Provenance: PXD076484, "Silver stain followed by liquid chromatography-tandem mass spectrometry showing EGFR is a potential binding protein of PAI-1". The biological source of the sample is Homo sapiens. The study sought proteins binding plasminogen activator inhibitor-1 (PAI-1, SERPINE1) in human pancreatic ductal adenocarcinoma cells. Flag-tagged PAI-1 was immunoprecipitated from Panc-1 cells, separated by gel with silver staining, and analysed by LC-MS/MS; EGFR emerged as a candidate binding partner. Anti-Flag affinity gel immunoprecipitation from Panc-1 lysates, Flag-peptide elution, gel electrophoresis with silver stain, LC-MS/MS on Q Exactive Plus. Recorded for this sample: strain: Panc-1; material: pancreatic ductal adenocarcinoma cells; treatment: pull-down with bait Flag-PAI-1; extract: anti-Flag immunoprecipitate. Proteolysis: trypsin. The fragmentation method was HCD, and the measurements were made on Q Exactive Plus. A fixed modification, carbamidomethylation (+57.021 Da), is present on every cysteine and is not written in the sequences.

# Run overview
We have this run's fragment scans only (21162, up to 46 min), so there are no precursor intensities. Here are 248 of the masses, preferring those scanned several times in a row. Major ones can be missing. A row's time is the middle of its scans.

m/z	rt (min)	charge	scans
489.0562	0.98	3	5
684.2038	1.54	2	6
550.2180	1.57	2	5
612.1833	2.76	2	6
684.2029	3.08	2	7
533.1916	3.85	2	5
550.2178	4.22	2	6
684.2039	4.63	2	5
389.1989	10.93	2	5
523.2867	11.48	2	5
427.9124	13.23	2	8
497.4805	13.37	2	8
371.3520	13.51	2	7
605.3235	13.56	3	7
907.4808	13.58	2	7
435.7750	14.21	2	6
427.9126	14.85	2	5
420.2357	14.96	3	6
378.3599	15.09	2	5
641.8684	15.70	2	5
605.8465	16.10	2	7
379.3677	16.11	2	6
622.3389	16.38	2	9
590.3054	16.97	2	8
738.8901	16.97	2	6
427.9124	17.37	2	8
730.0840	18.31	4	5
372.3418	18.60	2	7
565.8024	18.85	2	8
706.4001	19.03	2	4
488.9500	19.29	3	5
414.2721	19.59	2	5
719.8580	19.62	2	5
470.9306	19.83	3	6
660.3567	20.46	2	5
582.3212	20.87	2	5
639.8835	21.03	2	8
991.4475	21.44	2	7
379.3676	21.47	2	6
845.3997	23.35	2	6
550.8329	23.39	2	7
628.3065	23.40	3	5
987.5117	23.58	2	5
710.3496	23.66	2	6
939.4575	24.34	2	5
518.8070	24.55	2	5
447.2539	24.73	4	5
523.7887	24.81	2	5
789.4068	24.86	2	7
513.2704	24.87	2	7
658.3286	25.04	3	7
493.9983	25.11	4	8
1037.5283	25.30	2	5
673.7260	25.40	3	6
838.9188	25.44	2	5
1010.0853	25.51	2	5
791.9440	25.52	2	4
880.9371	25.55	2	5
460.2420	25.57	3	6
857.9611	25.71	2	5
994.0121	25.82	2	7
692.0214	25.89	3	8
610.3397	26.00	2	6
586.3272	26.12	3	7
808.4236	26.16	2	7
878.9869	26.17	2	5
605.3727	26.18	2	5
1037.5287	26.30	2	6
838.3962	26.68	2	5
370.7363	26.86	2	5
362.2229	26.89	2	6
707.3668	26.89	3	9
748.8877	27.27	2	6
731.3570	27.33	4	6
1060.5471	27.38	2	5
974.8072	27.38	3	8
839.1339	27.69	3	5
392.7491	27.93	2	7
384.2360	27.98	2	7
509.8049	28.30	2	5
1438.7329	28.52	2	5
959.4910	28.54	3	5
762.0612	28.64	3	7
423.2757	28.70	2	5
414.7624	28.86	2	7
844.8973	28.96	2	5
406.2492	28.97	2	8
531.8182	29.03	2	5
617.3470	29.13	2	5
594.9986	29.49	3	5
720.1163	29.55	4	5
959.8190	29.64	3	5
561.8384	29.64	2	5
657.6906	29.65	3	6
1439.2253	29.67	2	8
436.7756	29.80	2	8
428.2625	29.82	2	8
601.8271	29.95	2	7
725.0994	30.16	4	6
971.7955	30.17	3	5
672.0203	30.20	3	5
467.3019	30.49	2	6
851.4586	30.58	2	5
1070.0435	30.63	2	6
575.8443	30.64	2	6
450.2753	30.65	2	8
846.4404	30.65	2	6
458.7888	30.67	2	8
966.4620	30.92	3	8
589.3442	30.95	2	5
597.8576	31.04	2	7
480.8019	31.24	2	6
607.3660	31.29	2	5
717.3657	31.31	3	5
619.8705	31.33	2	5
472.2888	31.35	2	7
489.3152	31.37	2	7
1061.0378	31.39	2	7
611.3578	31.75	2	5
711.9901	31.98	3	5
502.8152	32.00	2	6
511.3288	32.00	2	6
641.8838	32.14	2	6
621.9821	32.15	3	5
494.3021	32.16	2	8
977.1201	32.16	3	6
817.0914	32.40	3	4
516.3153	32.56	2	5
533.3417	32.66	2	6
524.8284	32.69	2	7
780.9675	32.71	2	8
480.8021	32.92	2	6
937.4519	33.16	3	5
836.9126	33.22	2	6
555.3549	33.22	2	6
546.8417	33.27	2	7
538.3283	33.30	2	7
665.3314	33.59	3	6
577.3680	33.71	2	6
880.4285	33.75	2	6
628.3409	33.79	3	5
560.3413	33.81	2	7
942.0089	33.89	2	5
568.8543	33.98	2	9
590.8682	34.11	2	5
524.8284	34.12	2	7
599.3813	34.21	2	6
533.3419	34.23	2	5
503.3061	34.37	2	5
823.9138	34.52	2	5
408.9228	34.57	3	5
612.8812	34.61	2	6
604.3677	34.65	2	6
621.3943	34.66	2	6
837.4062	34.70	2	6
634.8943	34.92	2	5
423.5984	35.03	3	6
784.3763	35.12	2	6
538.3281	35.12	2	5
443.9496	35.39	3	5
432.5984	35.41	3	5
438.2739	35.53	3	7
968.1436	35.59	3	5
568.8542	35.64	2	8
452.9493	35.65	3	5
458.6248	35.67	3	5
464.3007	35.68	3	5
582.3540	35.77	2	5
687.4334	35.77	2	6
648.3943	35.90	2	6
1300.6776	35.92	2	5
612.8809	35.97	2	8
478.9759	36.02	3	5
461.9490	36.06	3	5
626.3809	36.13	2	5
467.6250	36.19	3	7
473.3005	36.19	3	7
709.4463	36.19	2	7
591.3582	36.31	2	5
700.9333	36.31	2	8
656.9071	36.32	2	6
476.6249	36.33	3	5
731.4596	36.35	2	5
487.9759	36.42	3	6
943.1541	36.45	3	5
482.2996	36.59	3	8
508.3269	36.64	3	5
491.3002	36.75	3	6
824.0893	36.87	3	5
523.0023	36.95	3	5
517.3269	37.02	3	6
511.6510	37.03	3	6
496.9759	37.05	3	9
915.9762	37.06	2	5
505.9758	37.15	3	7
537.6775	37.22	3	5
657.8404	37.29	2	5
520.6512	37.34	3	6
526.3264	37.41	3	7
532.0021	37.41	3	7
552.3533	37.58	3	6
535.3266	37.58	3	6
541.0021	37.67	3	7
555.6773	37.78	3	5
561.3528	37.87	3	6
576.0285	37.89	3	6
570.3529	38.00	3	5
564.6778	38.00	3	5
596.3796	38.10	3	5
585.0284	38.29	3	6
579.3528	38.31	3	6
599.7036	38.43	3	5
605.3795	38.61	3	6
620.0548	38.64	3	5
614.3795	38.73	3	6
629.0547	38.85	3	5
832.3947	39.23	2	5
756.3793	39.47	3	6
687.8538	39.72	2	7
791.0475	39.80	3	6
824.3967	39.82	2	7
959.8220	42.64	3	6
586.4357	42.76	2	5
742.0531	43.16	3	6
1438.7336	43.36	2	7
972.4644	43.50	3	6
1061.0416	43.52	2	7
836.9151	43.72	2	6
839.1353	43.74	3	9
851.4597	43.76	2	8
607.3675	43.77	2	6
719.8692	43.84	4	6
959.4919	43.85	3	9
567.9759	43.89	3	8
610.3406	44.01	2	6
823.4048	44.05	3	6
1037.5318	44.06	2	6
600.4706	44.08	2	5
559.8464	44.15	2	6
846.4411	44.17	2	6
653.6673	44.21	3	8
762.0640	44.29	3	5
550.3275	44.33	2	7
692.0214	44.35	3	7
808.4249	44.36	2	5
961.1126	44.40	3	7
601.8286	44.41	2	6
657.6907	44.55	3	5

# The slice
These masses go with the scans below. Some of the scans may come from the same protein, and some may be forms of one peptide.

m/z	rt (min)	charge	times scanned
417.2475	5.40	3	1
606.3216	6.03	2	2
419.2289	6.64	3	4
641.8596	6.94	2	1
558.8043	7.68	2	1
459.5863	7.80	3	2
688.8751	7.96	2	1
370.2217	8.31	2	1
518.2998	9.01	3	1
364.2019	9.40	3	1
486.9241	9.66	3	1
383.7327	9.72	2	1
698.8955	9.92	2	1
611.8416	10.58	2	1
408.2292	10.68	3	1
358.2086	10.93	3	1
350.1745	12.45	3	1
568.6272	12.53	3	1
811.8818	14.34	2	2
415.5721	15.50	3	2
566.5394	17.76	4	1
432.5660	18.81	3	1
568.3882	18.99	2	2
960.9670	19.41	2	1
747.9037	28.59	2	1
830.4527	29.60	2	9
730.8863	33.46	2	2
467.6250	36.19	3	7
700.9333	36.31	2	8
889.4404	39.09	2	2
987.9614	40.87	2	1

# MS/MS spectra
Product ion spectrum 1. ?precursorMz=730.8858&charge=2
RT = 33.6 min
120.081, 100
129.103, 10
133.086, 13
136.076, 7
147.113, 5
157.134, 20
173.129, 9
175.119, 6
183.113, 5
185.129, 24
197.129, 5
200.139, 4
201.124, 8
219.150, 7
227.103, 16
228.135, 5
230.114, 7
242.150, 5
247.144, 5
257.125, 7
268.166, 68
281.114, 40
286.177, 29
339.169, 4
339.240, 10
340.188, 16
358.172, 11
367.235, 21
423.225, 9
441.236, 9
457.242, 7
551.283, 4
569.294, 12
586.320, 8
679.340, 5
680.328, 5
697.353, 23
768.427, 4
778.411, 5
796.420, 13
Call: ALTVPELTQQVFD
Chance of being right: 35%
Next best: none close
From: Tubulin beta chain (TUBB, P07437), if the peptide is right
Fragment assignments: immonium F at 120.081, b3-H2O at 268.166, y2 at 281.114, b3 at 286.177, b2 at 185.129, internal PELTQQ at 697.353, b4-H2O at 367.235, a2 at 157.134, internal PE at 227.103, internal PEL at 340.188, internal PELTQ at 569.294, internal TQQ at 358.172, internal TV-CO at 173.129, internal PELT at 441.236, internal TV at 201.124, internal VF-CO at 219.150, internal QQ at 257.125, internal TQ at 230.114, internal TQQV at 457.242, internal TV-H2O at 183.113, internal QV at 228.135, internal VF at 247.144, internal VP at 197.129, internal QV-CO at 200.139

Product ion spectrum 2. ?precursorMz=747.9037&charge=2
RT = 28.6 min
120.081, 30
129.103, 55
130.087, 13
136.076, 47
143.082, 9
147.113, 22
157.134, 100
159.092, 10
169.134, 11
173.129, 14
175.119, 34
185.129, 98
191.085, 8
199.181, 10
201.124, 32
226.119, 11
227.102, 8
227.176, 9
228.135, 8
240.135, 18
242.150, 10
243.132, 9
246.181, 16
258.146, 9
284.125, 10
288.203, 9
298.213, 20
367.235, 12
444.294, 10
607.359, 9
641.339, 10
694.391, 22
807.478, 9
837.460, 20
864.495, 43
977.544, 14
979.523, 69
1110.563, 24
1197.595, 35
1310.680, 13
Call: AILSMN(deam)GLSYGVIR
Chance of being right: 99%
Next best: none close
From: Disco-interacting protein 2 homolog B (DIP2B, Q9P265)
Fragment assignments: a2 at 157.134, b2 at 185.129, y9 at 979.523, immonium Y at 136.076, y8 at 864.495, y11 at 1197.595, y1 at 175.119, internal LS at 201.124, y10 at 1110.563, y6 at 694.391, b3 at 298.213, internal GLS-H2O at 240.135, internal LS-CO at 173.129, y12 at 1310.680, b4-H2O at 367.235, y4 at 444.294, internal IL-CO at 199.181, y5 at 607.359, y2 at 288.203, y7 at 807.478, internal GLS at 258.146, internal IL at 227.176

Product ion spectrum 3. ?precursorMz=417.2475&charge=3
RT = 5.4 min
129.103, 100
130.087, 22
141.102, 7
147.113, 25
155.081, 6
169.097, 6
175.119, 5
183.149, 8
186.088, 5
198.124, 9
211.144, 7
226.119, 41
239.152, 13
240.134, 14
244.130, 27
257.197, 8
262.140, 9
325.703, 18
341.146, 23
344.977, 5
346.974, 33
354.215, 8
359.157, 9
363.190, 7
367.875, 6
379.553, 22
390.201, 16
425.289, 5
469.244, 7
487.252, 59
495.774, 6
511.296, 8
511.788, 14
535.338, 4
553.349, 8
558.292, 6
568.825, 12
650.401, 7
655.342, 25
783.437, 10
Call: LPQKKPAPGADK
Chance of being right: 99%
Next best: none close
From: Arf-GAP with SH3 domain, ANK repeat and PH domain-containing protein 2 (ASAP2, O43150)
Fragment assignments: y1-H2O at 129.103, y5 at 487.252, internal PQ at 226.119, y5^2 at 244.130, y7 at 655.342, y1 at 147.113, internal PGAD at 341.146, y11^3 at 379.553, y1-NH3 at 130.087, y4 at 390.201, y10-NH3^2 at 511.788, y11^2 at 568.825, y8 at 783.437, internal PQ-CO at 198.124, y2 at 262.140, internal KK at 257.197, a2 at 183.149, internal PQK at 354.215, y10-H2O^2 at 511.296, internal PQKKPA at 650.401, internal PA-CO at 141.102, b2 at 211.144, y5-H2O at 469.244, internal PG at 155.081, y6 at 558.292, internal PA at 169.097, internal KKPA at 425.289

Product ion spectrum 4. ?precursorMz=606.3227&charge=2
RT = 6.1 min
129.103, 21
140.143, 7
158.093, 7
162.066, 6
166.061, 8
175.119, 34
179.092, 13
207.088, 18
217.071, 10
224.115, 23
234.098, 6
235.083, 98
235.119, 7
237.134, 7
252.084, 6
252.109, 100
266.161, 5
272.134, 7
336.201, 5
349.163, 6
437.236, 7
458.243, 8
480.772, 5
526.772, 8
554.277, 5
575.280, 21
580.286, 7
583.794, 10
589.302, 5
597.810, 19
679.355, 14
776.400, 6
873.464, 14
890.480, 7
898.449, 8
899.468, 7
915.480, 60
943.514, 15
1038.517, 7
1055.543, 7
Call: NHPR(me2)VYQNR
Chance of being right: 90%
Next best: none close
From: Thyroid hormone receptor-associated protein 3 (THRAP3, Q9Y2W1)
Fragment assignments: b2 at 252.109, b2-NH3 at 235.083, y1 at 175.119, a2 at 224.115, precursor-NH3^2 at 597.810, y7-NH3 at 943.514, y5 at 679.355, y1-NH3 at 158.093, y4 at 580.286, internal HP at 235.119, y2-NH3 at 272.134, b2-H2O at 234.098, b3 at 349.163, y7^2 at 480.772

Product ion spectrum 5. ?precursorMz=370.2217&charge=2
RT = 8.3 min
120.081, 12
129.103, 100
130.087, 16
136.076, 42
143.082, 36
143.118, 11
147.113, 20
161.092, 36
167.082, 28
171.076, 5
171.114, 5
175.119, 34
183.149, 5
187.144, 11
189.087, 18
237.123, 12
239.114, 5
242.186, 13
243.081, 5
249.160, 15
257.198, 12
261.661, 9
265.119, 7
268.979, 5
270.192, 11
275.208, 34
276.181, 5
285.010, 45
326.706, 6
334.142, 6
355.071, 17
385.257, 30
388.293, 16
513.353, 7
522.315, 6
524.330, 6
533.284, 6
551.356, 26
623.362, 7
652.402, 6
Call: KGGHKGR
Chance of being right: 60%
Next best: none close
From: 28 kDa heat- and acid-stable phosphoprotein (PDAP1, Q13442), if the peptide is right
Fragment assignments: y1 at 175.119

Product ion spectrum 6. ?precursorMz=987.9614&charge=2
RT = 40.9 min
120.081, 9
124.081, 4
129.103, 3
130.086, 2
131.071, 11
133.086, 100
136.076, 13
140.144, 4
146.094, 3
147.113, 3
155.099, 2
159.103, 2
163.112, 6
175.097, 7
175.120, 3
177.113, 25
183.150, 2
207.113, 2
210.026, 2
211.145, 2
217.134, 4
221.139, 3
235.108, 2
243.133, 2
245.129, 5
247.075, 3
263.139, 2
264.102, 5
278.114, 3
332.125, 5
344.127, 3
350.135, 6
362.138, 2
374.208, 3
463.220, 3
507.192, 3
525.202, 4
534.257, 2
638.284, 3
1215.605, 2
Call: DSFLADQLDPIYVAYNM
Chance of being right: 90%
Next best: none close
From: Disco-interacting protein 2 homolog B (DIP2B, Q9P265)
Fragment assignments: immonium Y at 136.076, immonium F at 120.081, b3 at 350.135, b3-H2O at 332.125, y2 at 264.102, y2-NH3 at 247.075, b4 at 463.220, b5 at 534.257

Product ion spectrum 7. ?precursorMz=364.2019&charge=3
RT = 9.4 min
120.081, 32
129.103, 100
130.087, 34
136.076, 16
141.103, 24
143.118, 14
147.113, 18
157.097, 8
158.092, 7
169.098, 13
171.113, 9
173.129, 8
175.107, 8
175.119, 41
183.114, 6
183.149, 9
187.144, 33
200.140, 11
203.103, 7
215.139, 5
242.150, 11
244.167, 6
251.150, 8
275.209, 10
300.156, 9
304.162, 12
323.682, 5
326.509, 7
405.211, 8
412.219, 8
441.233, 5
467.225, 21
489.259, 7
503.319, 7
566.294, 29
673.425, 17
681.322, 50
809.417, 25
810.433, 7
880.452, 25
Call: LPAKDVYER
Chance of being right: 99%
Next best: none close
From: Podocalyxin (PODXL, O00592)
Fragment assignments: y5 at 681.322, y1 at 175.119, y4 at 566.294, y6 at 809.417, y7 at 880.452, y3 at 467.225, immonium Y at 136.076, y2 at 304.162, a2 at 183.149, internal PAKD at 412.219, y6^2 at 405.211, y8^3 at 326.509, y8^2 at 489.259, y1-NH3 at 158.092

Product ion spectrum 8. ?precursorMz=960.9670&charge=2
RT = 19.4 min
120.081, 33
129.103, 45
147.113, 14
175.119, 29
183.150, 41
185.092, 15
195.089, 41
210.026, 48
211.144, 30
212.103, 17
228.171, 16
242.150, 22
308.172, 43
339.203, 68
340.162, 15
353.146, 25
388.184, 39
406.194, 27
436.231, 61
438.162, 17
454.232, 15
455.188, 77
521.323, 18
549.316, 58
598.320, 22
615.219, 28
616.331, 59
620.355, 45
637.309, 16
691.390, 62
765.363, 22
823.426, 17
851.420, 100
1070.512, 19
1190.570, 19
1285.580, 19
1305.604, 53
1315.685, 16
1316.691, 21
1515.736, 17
Call: GHLQIAACPNQDPLQGTT
Chance of being right: 99%
Next best: none close
From: Superoxide dismutase [Mn], mitochondrial (SOD2, P04179)
Fragment assignments: b8 at 851.420, internal PNQD at 455.188, internal PLQ at 339.203, b7 at 691.390, b4 at 436.231, y6 at 616.331, b5 at 549.316, b12 at 1305.604, b6 at 620.355, b3 at 308.172, b2 at 195.089, internal PL-CO at 183.150, y4-H2O at 388.184, internal PL at 211.144, y4 at 406.194, y6-H2O at 598.320, internal LQ at 242.150, y10 at 1070.512, b11 at 1190.570, a5 at 521.323, internal PN at 212.103, b14 at 1515.736, a8 at 823.426, internal QDPL at 454.232, internal PNQ at 340.162

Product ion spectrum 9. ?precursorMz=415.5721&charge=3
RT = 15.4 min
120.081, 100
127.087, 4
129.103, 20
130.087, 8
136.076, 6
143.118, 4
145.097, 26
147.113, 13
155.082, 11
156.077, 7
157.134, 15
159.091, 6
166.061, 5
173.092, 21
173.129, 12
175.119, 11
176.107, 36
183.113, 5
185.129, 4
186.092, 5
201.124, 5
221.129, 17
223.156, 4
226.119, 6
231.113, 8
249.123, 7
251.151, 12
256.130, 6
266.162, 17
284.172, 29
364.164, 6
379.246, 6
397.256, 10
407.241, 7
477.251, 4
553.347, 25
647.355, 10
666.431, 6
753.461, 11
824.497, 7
Call: FTATASLGVIHK
Chance of being right: 99%
Next best: none close
From: 26S proteasome non-ATPase regulatory subunit 1 (PSMD1, Q99460)
Fragment assignments: immonium F at 120.081, y2 at 284.172, internal TA-CO at 145.097, y5 at 553.347, internal TA at 173.092, y1-H2O at 129.103, a2 at 221.129, y2-H2O at 266.162, y1 at 147.113, internal SL-CO at 173.129, internal IH at 251.151, internal TA-H2O at 155.082, y7 at 753.461, y3 at 397.256, y1-NH3 at 130.087, b2-H2O at 231.113, y8 at 824.497, internal GVIH at 407.241, b2 at 249.123, y3-H2O at 379.246, y6 at 666.431, internal SL at 201.124, internal SL-H2O at 183.113, internal IH-CO at 223.156

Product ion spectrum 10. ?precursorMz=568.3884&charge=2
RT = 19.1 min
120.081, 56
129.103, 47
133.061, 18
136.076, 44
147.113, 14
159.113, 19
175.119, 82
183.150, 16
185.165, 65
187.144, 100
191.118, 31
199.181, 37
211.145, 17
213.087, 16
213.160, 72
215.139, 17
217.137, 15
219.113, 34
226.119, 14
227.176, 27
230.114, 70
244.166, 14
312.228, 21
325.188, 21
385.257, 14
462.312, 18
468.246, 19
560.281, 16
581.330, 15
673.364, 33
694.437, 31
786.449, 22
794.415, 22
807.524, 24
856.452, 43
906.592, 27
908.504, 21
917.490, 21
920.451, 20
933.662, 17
Call: LVVLGIRPIR
Chance of being right: 90%
Next best: none close
From: Regulator of nonsense transcripts 1 (UPF1, Q92900)
Fragment assignments: y1 at 175.119, b2 at 213.160, a2 at 185.165, y6-NH3 at 694.437, y8-NH3 at 906.592, y7-NH3 at 807.524, b3 at 312.228, y8^2 at 462.312, y3 at 385.257

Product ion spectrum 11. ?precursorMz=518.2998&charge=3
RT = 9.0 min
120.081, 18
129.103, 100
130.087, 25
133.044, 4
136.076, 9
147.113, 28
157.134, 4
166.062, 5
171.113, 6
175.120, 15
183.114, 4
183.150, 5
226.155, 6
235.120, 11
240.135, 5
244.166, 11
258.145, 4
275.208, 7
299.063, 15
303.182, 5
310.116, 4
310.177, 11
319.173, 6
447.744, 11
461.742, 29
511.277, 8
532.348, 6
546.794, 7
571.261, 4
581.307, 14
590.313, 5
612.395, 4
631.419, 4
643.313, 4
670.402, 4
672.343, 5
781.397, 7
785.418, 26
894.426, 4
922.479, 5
Call: RLAISEDHVASVKK
Chance of being right: 99%
Next best: none close
From: Echinoderm microtubule-associated protein-like 4 (EML4, Q9HC35)
Fragment assignments: y1-H2O at 129.103, b8^2 at 461.742, y1 at 147.113, b7 at 785.418, y1-NH3 at 130.087, b11-H2O^2 at 581.307, b9^2 at 511.277, y2 at 275.208, b10^2 at 546.794, y5 at 532.348, b8 at 922.479, internal VAS-H2O at 240.135, b11^2 at 590.313, y6 at 631.419, internal VAS at 258.145

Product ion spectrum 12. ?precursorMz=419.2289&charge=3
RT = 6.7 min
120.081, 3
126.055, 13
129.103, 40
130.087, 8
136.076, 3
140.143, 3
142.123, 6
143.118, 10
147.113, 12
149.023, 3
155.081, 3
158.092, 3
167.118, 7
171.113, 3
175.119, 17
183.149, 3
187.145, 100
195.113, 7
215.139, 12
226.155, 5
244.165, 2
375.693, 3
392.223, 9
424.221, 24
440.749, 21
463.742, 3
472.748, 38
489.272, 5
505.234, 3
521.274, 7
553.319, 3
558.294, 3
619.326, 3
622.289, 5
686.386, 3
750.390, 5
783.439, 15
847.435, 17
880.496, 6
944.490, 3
Call: TIPPPKEQM(ox)AK
Chance of being right: 99%
Next best: none close
Fragment assignments: a2 at 187.145, y1-H2O at 129.103, y8^2 at 472.748, y7^2 at 424.221, y8-CH4SO^2 at 440.749, y7 at 847.435, y7-CH4SO at 783.439, b2 at 215.139, y1 at 147.113, y7-CH4SO^2 at 392.223, y1-NH3 at 130.087, internal PP-CO at 167.118, internal PP at 195.113, y9^2 at 521.274, y8-CH4SO at 880.496, y5 at 622.289, y9-CH4SO^2 at 489.272, y6 at 750.390, internal PK at 226.155, y8 at 944.490, y6-CH4SO at 686.386, y8-H2O^2 at 463.742, y6^2 at 375.693

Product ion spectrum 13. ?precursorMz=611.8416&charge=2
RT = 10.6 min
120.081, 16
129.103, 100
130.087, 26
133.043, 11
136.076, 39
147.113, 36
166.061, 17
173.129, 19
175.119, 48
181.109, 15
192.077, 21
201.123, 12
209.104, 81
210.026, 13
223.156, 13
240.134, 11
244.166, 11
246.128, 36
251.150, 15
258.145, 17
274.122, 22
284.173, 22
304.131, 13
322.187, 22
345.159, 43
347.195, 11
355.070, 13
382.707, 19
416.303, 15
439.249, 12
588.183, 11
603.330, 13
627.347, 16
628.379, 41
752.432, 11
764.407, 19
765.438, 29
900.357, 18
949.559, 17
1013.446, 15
Call: CLAIHPDKIR
Chance of being right: 99%
Next best: none close
From: Echinoderm microtubule-associated protein-like 4 (EML4, Q9HC35)
Fragment assignments: y1 at 175.119, b3 at 345.159, y5 at 628.379, a2 at 246.128, y6 at 765.438, internal AIH at 322.187, b2 at 274.122, y8 at 949.559, y3 at 416.303, precursor-NH3^2 at 603.330, a1 at 133.043

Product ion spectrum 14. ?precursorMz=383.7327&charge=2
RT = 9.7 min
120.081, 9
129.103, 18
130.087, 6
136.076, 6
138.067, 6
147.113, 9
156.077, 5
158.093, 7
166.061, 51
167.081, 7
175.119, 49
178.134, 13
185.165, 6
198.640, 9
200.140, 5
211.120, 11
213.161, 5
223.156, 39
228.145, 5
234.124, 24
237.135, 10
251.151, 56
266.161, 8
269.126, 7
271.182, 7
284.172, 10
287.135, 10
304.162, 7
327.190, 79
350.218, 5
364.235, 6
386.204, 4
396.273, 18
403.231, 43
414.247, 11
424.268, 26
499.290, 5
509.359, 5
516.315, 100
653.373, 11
Call: LHSKPGK
Chance of being right: 75%
Next best: none close
From: Rab11 family-interacting protein 5 (RAB11FIP5, Q9BXF6), if the peptide is right
Fragment assignments: y5 at 516.315, y6^2 at 327.190, b2 at 251.151, a2 at 223.156, y1-H2O at 129.103, y6 at 653.373, y1 at 147.113, y1-NH3 at 130.087, y5-NH3 at 499.290

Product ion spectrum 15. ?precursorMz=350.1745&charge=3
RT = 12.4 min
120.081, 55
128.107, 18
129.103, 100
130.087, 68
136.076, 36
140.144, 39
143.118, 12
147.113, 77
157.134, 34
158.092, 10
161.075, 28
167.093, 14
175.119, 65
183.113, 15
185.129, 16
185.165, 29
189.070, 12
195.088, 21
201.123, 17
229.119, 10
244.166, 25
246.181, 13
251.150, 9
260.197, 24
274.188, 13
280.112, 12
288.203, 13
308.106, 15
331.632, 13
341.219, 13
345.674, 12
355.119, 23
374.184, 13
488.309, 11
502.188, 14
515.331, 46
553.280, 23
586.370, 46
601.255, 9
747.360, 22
Call: LGMGHCFVK
Chance of being right: 99%
Next best: none close
From: RNA polymerase-associated protein CTR9 homolog (CTR9, Q6PD62)
Fragment assignments: y1-H2O at 129.103, y1 at 147.113, y1-NH3 at 130.087, immonium F at 120.081, y4 at 553.280, internal GHC at 355.119, y6 at 747.360, internal GHCF at 502.188, y2 at 246.181, y6^2 at 374.184, y5^2 at 345.674, a2 at 143.118

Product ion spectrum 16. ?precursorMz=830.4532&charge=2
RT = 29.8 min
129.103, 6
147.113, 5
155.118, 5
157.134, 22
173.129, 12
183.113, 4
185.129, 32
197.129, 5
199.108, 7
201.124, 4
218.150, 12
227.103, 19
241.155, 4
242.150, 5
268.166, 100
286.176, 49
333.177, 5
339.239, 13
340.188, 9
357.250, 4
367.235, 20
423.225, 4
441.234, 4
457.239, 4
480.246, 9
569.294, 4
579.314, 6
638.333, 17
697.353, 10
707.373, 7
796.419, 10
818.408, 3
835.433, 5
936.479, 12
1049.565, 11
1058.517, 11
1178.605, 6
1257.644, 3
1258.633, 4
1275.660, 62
Call: ALTVPELTQQVFDAK
Chance of being right: 99%
Next best: none close
From: Tubulin beta chain (TUBB, P07437)
Fragment assignments: b3-H2O at 268.166, y11 at 1275.660, b3 at 286.176, b2 at 185.129, a2 at 157.134, b4-H2O at 367.235, internal PE at 227.103, y11^2 at 638.333, y2 at 218.150, y8 at 936.479, y9 at 1049.565, internal PELTQQ at 697.353, y4 at 480.246, internal PEL at 340.188, internal PE-CO at 199.108, y6 at 707.373, y1-H2O at 129.103, y5 at 579.314, y10 at 1178.605, y3 at 333.177, internal VP at 197.129, y1 at 147.113, y7 at 835.433, internal PELT at 441.234, internal PELTQ at 569.294, internal TQQV at 457.239, y2-NH3 at 201.124, y11-NH3 at 1258.633, y11-H2O at 1257.644, y7-NH3 at 818.408

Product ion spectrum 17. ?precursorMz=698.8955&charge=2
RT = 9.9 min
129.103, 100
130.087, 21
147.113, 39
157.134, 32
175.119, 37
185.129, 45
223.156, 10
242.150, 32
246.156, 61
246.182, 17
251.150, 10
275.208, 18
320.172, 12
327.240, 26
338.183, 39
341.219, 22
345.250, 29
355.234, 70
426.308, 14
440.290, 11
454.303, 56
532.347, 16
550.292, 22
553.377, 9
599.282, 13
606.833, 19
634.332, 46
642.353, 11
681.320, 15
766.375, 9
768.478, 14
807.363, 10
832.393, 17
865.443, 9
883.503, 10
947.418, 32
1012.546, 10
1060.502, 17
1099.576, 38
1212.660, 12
Relative to scan 11, this peptide measures about 156.10 Da lighter. The peaks in common include that scan's y1, y2 and y5. Shifted by that mass: that scan's b8 to 766.375 (b7 here).
Call: LAISEDHVASVKK
Chance of being right: 99%
Next best: none close
From: Echinoderm microtubule-associated protein-like 4 (EML4, Q9HC35)
Fragment assignments: y1-H2O at 129.103, b2 at 185.129, y1 at 147.113, y10 at 1099.576, a2 at 157.134, y10^2 at 550.292, y1-NH3 at 130.087, y11^2 at 606.833, y2 at 275.208, y5 at 532.347, y7 at 768.478, y11 at 1212.660, y12^2 at 642.353, y8 at 883.503, y9 at 1012.546, b7 at 766.375, b8 at 865.443

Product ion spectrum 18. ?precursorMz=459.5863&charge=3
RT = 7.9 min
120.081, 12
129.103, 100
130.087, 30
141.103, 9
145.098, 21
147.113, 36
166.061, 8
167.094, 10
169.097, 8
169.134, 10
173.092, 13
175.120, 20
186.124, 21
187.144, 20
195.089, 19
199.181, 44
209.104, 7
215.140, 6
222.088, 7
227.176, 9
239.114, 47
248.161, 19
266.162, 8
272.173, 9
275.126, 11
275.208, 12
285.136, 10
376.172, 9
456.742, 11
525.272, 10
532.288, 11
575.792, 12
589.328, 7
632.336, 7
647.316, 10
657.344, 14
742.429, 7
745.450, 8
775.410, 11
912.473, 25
Call: LLTHHKDHFTK
Chance of being right: 99%
Next best: none close
From: T-complex protein 1 subunit beta (CCT2, P78371)
Fragment assignments: y1-H2O at 129.103, a2 at 199.181, y1 at 147.113, y1-NH3 at 130.087, y7 at 912.473, y2 at 248.161, immonium F at 120.081, y9^2 at 575.792, y7^2 at 456.742, y4 at 532.288, y6 at 775.410, y5 at 647.316, y8^2 at 525.272, b2 at 227.176, internal THH at 376.172, y10^2 at 632.336

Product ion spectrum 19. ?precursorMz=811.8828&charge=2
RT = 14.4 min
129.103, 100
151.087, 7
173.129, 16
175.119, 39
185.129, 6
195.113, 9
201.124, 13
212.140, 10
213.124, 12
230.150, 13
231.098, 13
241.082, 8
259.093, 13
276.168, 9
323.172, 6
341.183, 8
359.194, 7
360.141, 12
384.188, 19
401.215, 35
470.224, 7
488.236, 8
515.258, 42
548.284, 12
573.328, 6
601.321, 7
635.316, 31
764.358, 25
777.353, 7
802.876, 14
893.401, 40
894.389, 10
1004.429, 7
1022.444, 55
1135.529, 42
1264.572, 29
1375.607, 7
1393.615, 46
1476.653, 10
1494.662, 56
Call: KTEELEEESFPER
Chance of being right: 99%
Next best: none close
From: Thyroid hormone receptor-associated protein 3 (THRAP3, Q9Y2W1)
Fragment assignments: y12 at 1494.662, y8 at 1022.444, y11 at 1393.615, y9 at 1135.529, y7 at 893.401, y1 at 175.119, y3 at 401.215, y5 at 635.316, y10 at 1264.572, y6 at 764.358, y3-NH3 at 384.188, precursor-H2O^2 at 802.876, internal EE at 259.093, internal TE at 231.098, b2 at 230.150, internal TEE at 360.141, y4 at 548.284, b2-NH3 at 213.124, b2-H2O at 212.140, y12-H2O at 1476.653, internal EE-H2O at 241.082, b3-H2O at 341.183, b4 at 488.236, y11-H2O at 1375.607, b5 at 601.321, y8-H2O at 1004.429, b4-H2O at 470.224, b3 at 359.194, a5 at 573.328

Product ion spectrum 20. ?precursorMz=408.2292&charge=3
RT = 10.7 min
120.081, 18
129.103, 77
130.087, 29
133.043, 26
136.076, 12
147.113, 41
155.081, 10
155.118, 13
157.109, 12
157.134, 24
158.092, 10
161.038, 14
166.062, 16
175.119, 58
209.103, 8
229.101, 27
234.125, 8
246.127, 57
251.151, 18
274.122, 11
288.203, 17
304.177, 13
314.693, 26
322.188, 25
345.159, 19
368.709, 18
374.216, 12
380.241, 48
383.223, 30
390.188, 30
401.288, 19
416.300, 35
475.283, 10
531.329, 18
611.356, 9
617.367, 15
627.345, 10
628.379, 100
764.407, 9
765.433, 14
The same neutral mass as scan 13, in a different charge state and at about the same time. Recurring here: scan 13's b2, b3, y1, y3, y5 and y6.
Call: CLAIHPDKIR
Chance of being right: 99%
Next best: none close
From: Echinoderm microtubule-associated protein-like 4 (EML4, Q9HC35)
Fragment assignments: y5 at 628.379, y1 at 175.119, a2 at 246.127, y3 at 416.300, y6^2 at 383.223, y5^2 at 314.693, a1 at 133.043, internal AIH at 322.188, b3 at 345.159, y4 at 531.329, internal IH at 251.151, y2 at 288.203, y6 at 765.433, y1-H2O at 157.109, y6-H2O^2 at 374.216, b2 at 274.122, y1-NH3 at 158.092, y8^2 at 475.283, y5-NH3 at 611.356

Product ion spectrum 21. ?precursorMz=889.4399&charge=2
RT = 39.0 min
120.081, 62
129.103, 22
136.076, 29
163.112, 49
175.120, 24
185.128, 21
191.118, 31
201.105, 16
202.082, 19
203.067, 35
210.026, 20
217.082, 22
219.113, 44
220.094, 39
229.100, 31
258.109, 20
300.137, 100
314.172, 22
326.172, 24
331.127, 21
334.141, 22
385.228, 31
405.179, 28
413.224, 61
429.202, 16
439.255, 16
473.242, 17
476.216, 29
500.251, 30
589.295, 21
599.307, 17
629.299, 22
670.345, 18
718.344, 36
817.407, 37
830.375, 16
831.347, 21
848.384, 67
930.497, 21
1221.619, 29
Call: AFADALEVIPMALSENS
Chance of being right: 99%
Next best: none close
From: T-complex protein 1 subunit epsilon (CCT5, P48643)
Fragment assignments: internal PMA at 300.137, y8 at 848.384, immonium F at 120.081, internal IPMA at 413.224, b2 at 219.113, y2 at 220.094, b8 at 817.407, b7 at 718.344, y2-NH3 at 203.067, internal PM at 229.100, a2 at 191.118, b5 at 476.216, b4 at 405.179, internal ALE at 314.172, internal FAD at 334.141, internal PMALSE at 629.299, internal SE at 217.082, y3-H2O at 331.127, internal AL at 185.128, b6 at 589.295, b9 at 930.497, internal ADA at 258.109, y2-H2O at 202.082, b2-H2O at 201.105, internal DALE at 429.202, y8-H2O at 830.375, internal EVIP at 439.255

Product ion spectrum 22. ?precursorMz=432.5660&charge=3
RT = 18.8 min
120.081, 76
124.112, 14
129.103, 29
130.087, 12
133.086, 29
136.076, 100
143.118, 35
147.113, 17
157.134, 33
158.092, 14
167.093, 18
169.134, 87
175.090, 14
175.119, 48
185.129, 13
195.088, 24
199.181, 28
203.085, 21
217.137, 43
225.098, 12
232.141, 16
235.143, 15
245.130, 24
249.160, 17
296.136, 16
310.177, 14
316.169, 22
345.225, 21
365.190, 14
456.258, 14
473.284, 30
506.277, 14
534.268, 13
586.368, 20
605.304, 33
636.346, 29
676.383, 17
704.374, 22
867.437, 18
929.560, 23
Call: LMALYVASHYK
Chance of being right: 99%
Next best: none close
From: RNA cytidine acetyltransferase (NAT10, Q9H0A0)
Fragment assignments: immonium Y at 136.076, a2 at 217.137, y5 at 605.304, y1-H2O at 129.103, b2 at 245.130, y6 at 704.374, b3 at 316.169, y7 at 867.437, y1 at 147.113, internal ASH at 296.136, y2 at 310.177, y4 at 534.268, y1-NH3 at 130.087
Likely also present: AVGHPFVIQLGR, 3+, precursor 431.92. Ions: y1 at 175.119, y2 at 232.141, y3 at 345.225, y4 at 473.284, y5 at 586.368, y8 at 929.560

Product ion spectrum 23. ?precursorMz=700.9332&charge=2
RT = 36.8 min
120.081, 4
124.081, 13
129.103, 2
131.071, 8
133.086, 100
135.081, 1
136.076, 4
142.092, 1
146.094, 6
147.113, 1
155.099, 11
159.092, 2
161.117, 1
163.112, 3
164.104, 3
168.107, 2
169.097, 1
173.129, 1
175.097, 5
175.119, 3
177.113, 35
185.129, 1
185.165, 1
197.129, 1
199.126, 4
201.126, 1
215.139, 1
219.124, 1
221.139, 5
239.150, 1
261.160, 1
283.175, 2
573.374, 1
Call: unknown

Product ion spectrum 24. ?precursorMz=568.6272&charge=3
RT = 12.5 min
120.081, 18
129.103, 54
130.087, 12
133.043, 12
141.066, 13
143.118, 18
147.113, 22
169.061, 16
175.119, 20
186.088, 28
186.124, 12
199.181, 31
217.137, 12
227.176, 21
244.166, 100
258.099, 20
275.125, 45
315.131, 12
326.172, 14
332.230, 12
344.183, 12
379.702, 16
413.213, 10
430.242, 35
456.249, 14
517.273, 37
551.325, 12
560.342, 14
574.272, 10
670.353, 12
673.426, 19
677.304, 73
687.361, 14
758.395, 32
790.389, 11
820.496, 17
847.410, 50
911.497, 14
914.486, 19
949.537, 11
Call: HHPTTLAVGICSPASR
Chance of being right: 99%
Next best: none close
From: CD70 antigen (CD70, P32970)
Fragment assignments: y6 at 677.304, y8 at 847.410, b2 at 275.125, y5 at 517.273, y4 at 430.242, b7 at 758.395, y1 at 175.119, b9 at 914.486, b7^2 at 379.702, b6 at 687.361, b6^2 at 344.183, immonium C(cam) at 133.043, y7 at 790.389, y4-NH3 at 413.213, b5 at 574.272

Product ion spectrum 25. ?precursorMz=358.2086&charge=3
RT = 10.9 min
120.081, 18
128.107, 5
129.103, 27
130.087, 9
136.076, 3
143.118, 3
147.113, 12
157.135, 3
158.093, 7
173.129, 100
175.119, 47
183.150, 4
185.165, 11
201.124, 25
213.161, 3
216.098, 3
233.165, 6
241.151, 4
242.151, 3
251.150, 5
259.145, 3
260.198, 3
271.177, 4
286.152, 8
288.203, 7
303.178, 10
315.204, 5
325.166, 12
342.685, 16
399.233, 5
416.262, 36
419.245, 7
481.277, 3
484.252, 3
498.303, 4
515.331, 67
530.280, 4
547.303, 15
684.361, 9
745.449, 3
Call: KFLHQMIR
Chance of being right: 99%
Next best: none close
From: WASH complex subunit 5 (WASHC5, Q12768)
Fragment assignments: y1 at 175.119, immonium F at 120.081, y5^2 at 342.685, y4 at 547.303, y5 at 684.361, y3 at 419.245, y1-NH3 at 158.093, y2 at 288.203, y2-NH3 at 271.177, y4-NH3 at 530.280, b2-NH3 at 259.145

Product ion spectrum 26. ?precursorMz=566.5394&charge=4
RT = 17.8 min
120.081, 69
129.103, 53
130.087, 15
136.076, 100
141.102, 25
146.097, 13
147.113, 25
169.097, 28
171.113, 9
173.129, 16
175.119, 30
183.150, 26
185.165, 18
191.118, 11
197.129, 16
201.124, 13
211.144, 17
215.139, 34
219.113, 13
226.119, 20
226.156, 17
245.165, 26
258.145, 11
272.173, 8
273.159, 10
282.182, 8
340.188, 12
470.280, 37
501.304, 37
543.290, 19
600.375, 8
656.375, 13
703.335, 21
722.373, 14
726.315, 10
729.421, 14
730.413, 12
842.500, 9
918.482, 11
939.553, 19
Call: SNCKPSTFAYPAPLEVPKEK
Chance of being right: 90%
Next best: none close
From: 26S proteasome non-ATPase regulatory subunit 1 (PSMD1, Q99460)
Fragment assignments: immonium Y at 136.076, immonium F at 120.081, y1-H2O at 129.103, y8^2 at 470.280, y4 at 501.304, y1 at 147.113, y8 at 939.553, y1-NH3 at 130.087, y6 at 729.421, internal PLE at 340.188, y2-H2O at 258.145, y7 at 842.500, internal APL at 282.182, y5 at 600.375

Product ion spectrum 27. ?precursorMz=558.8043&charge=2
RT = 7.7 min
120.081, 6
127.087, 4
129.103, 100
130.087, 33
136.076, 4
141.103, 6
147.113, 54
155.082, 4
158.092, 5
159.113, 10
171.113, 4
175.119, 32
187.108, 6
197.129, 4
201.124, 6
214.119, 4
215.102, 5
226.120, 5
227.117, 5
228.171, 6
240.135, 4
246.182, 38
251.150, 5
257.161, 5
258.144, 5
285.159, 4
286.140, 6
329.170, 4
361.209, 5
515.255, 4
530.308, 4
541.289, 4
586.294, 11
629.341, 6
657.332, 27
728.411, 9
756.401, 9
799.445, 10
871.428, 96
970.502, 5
Call: SREAAAAVDVK
Chance of being right: 99%
Next best: none close
From: Disco-interacting protein 2 homolog B (DIP2B, Q9P265)
Fragment assignments: y1-H2O at 129.103, b9 at 871.428, y1 at 147.113, y2 at 246.182, y1-NH3 at 130.087, b7 at 657.332, b6 at 586.294, a8 at 728.411, b8 at 756.401, y2-H2O at 228.171, a7 at 629.341, internal AVD at 286.140, internal VD-CO at 187.108, b2-NH3 at 227.117, internal VD at 215.102, b10 at 970.502, y3 at 361.209, b5 at 515.255, internal AAA at 214.119, b7^2 at 329.170, internal AV at 171.113

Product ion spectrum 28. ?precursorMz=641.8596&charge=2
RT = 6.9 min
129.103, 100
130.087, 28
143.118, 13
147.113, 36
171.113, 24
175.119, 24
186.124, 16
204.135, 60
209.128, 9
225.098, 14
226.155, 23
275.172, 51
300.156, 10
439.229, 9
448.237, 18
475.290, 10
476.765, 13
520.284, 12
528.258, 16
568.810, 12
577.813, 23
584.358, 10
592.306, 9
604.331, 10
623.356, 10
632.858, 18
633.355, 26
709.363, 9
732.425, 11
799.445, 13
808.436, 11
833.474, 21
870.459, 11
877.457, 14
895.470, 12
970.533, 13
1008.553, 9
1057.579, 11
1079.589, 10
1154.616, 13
Call: KPSHTSAVSIAGK
Chance of being right: 99%
Next best: none close
From: Echinoderm microtubule-associated protein-like 4 (EML4, Q9HC35)
Fragment assignments: y1-H2O at 129.103, y2 at 204.135, y3 at 275.172, y1 at 147.113, y1-NH3 at 130.087, precursor-NH3^2 at 633.355, internal AV at 171.113, y12^2 at 577.813, b2 at 226.155, y9 at 833.474, precursor-H2O^2 at 632.858, b9^2 at 448.237, y2-H2O at 186.124, internal SH at 225.098, b9-H2O at 877.457, internal AV-CO at 143.118, y10 at 970.533, y10-H2O^2 at 476.765, y12 at 1154.616, y11-H2O^2 at 520.284, b9 at 895.470, b12^2 at 568.810, b8 at 808.436, y8 at 732.425, y11 at 1057.579, y5 at 475.290, b11 at 1079.589, b9-H2O^2 at 439.229, b7 at 709.363, b10 at 1008.553, b2-NH3 at 209.128

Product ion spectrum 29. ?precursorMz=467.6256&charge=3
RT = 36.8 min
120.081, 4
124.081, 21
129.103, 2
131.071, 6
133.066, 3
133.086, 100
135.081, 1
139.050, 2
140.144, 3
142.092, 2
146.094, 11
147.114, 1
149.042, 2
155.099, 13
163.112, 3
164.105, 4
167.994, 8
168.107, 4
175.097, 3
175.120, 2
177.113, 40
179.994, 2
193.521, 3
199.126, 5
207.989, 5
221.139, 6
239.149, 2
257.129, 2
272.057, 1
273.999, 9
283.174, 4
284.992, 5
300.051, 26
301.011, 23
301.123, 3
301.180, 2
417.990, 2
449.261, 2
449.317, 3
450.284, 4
Call: not identified

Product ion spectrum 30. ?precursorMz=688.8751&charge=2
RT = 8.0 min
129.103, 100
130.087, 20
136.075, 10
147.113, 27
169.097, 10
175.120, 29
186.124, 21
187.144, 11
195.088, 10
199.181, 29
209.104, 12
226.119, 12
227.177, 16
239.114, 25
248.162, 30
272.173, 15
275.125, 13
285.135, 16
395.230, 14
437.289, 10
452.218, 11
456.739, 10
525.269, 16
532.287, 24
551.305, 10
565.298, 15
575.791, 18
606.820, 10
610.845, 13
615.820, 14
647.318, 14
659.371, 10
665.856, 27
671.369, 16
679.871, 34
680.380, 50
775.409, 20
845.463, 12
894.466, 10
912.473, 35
The same neutral mass as scan 18, at another charge and at about the same time. Recurring here: scan 18's y2, y4, y5, y6, y7, y7^2, y8^2 and y9^2.
Call: LLTHHKDHFTK
Chance of being right: 99%
Next best: none close
From: T-complex protein 1 subunit beta (CCT2, P78371)
Fragment assignments: y1-H2O at 129.103, y7 at 912.473, precursor-H2O^2 at 679.871, y2 at 248.162, a2 at 199.181, y1 at 147.113, internal TH at 239.114, y4 at 532.287, y1-NH3 at 130.087, y6 at 775.409, y9^2 at 575.791, y8^2 at 525.269, internal HF at 285.135, b2 at 227.177, b9^2 at 565.298, y3 at 395.230, b10^2 at 615.820, y5 at 647.318, internal HH at 275.125, b7 at 845.463, y7-H2O at 894.466, y7^2 at 456.739, b10-H2O^2 at 606.820

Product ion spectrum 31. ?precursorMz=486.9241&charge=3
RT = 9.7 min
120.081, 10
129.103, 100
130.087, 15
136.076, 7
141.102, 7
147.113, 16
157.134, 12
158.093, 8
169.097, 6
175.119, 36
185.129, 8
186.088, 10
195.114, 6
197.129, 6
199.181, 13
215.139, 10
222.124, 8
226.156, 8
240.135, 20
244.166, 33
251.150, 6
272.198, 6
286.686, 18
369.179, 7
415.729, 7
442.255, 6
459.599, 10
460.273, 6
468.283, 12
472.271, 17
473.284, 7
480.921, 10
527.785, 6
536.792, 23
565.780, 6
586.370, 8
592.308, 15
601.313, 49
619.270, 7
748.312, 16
Call: EKEELEEIRQR
Chance of being right: 99%
Next best: none close
From: RNA-binding protein 25 (RBM25, P49756)
Fragment assignments: y9^2 at 601.313, y1 at 175.119, y8^2 at 536.792, b2-H2O at 240.135, y4^2 at 286.686, y7^2 at 472.271, y9-H2O^2 at 592.308, precursor-H2O^3 at 480.921, y1-NH3 at 158.093, b3-H2O at 369.179, y6^2 at 415.729, y8-H2O^2 at 527.785, y3-NH3 at 442.255

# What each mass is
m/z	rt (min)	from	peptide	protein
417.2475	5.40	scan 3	LPQKKPAPGADK	ASAP2
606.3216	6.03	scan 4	NHPR(me2)VYQNR	THRAP3
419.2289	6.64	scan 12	TIPPPKEQM(ox)AK	-
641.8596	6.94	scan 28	KPSHTSAVSIAGK	EML4
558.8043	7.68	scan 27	SREAAAAVDVK	DIP2B
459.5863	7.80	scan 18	LLTHHKDHFTK	CCT2
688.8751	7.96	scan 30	LLTHHKDHFTK	CCT2
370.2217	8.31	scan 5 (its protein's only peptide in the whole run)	KGGHKGR (uncertain)	PDAP1, if the peptide is right (rests on one peptide)
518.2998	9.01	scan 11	RLAISEDHVASVKK	EML4
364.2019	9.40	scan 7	LPAKDVYER	PODXL
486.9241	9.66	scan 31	EKEELEEIRQR	RBM25
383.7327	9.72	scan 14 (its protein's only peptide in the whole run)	LHSKPGK (uncertain)	RAB11FIP5, if the peptide is right (rests on one peptide)
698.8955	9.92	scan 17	LAISEDHVASVKK	EML4
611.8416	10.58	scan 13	CLAIHPDKIR	EML4
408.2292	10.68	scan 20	CLAIHPDKIR	EML4
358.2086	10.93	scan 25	KFLHQMIR	WASHC5
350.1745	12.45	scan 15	LGMGHCFVK	CTR9
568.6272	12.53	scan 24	HHPTTLAVGICSPASR	CD70
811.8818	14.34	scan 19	KTEELEEESFPER	THRAP3
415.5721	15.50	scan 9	FTATASLGVIHK	PSMD1
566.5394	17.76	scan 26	SNCKPSTFAYPAPLEVPKEK	PSMD1
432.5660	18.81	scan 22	LMALYVASHYK	NAT10
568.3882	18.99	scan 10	LVVLGIRPIR	UPF1
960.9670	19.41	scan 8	GHLQIAACPNQDPLQGTT	SOD2
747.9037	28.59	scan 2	AILSMN(deam)GLSYGVIR	DIP2B
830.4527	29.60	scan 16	ALTVPELTQQVFDAK	TUBB
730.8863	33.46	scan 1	ALTVPELTQQVFD (only a guess)	TUBB, if the peptide is right
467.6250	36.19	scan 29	likely an ethoxylated polymer, one of a series with steps of C2H4O	-
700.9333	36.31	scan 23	likely an ethoxylated polymer, one of a series with steps of C2H4O	-
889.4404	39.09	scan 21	AFADALEVIPMALSENS	CCT5
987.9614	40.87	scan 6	DSFLADQLDPIYVAYNM	DIP2B

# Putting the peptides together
- Scans 2, 6 and 27: 3 peptides of Disco-interacting protein 2 homolog B (DIP2B, Q9P265). These scans cover residues 695-708, 1115-1125 and 1560-1576 of its 1576 residues.
- Scans 4 and 19: 2 peptides of Thyroid hormone receptor-associated protein 3 (THRAP3, Q9Y2W1). These scans cover residues 63-71 and 486-498 of its 955 residues.
- Scans 9 and 26: 2 peptides of 26S proteasome non-ATPase regulatory subunit 1 (PSMD1, Q99460). These scans cover residues 402-413 and 804-823 of its 953 residues.
- Scans 11, 13, 17, 20 and 28: 4 peptides of Echinoderm microtubule-associated protein-like 4 (EML4, Q9HC35). These scans cover residues 51-64, 92-104 and 314-323 of its 981 residues.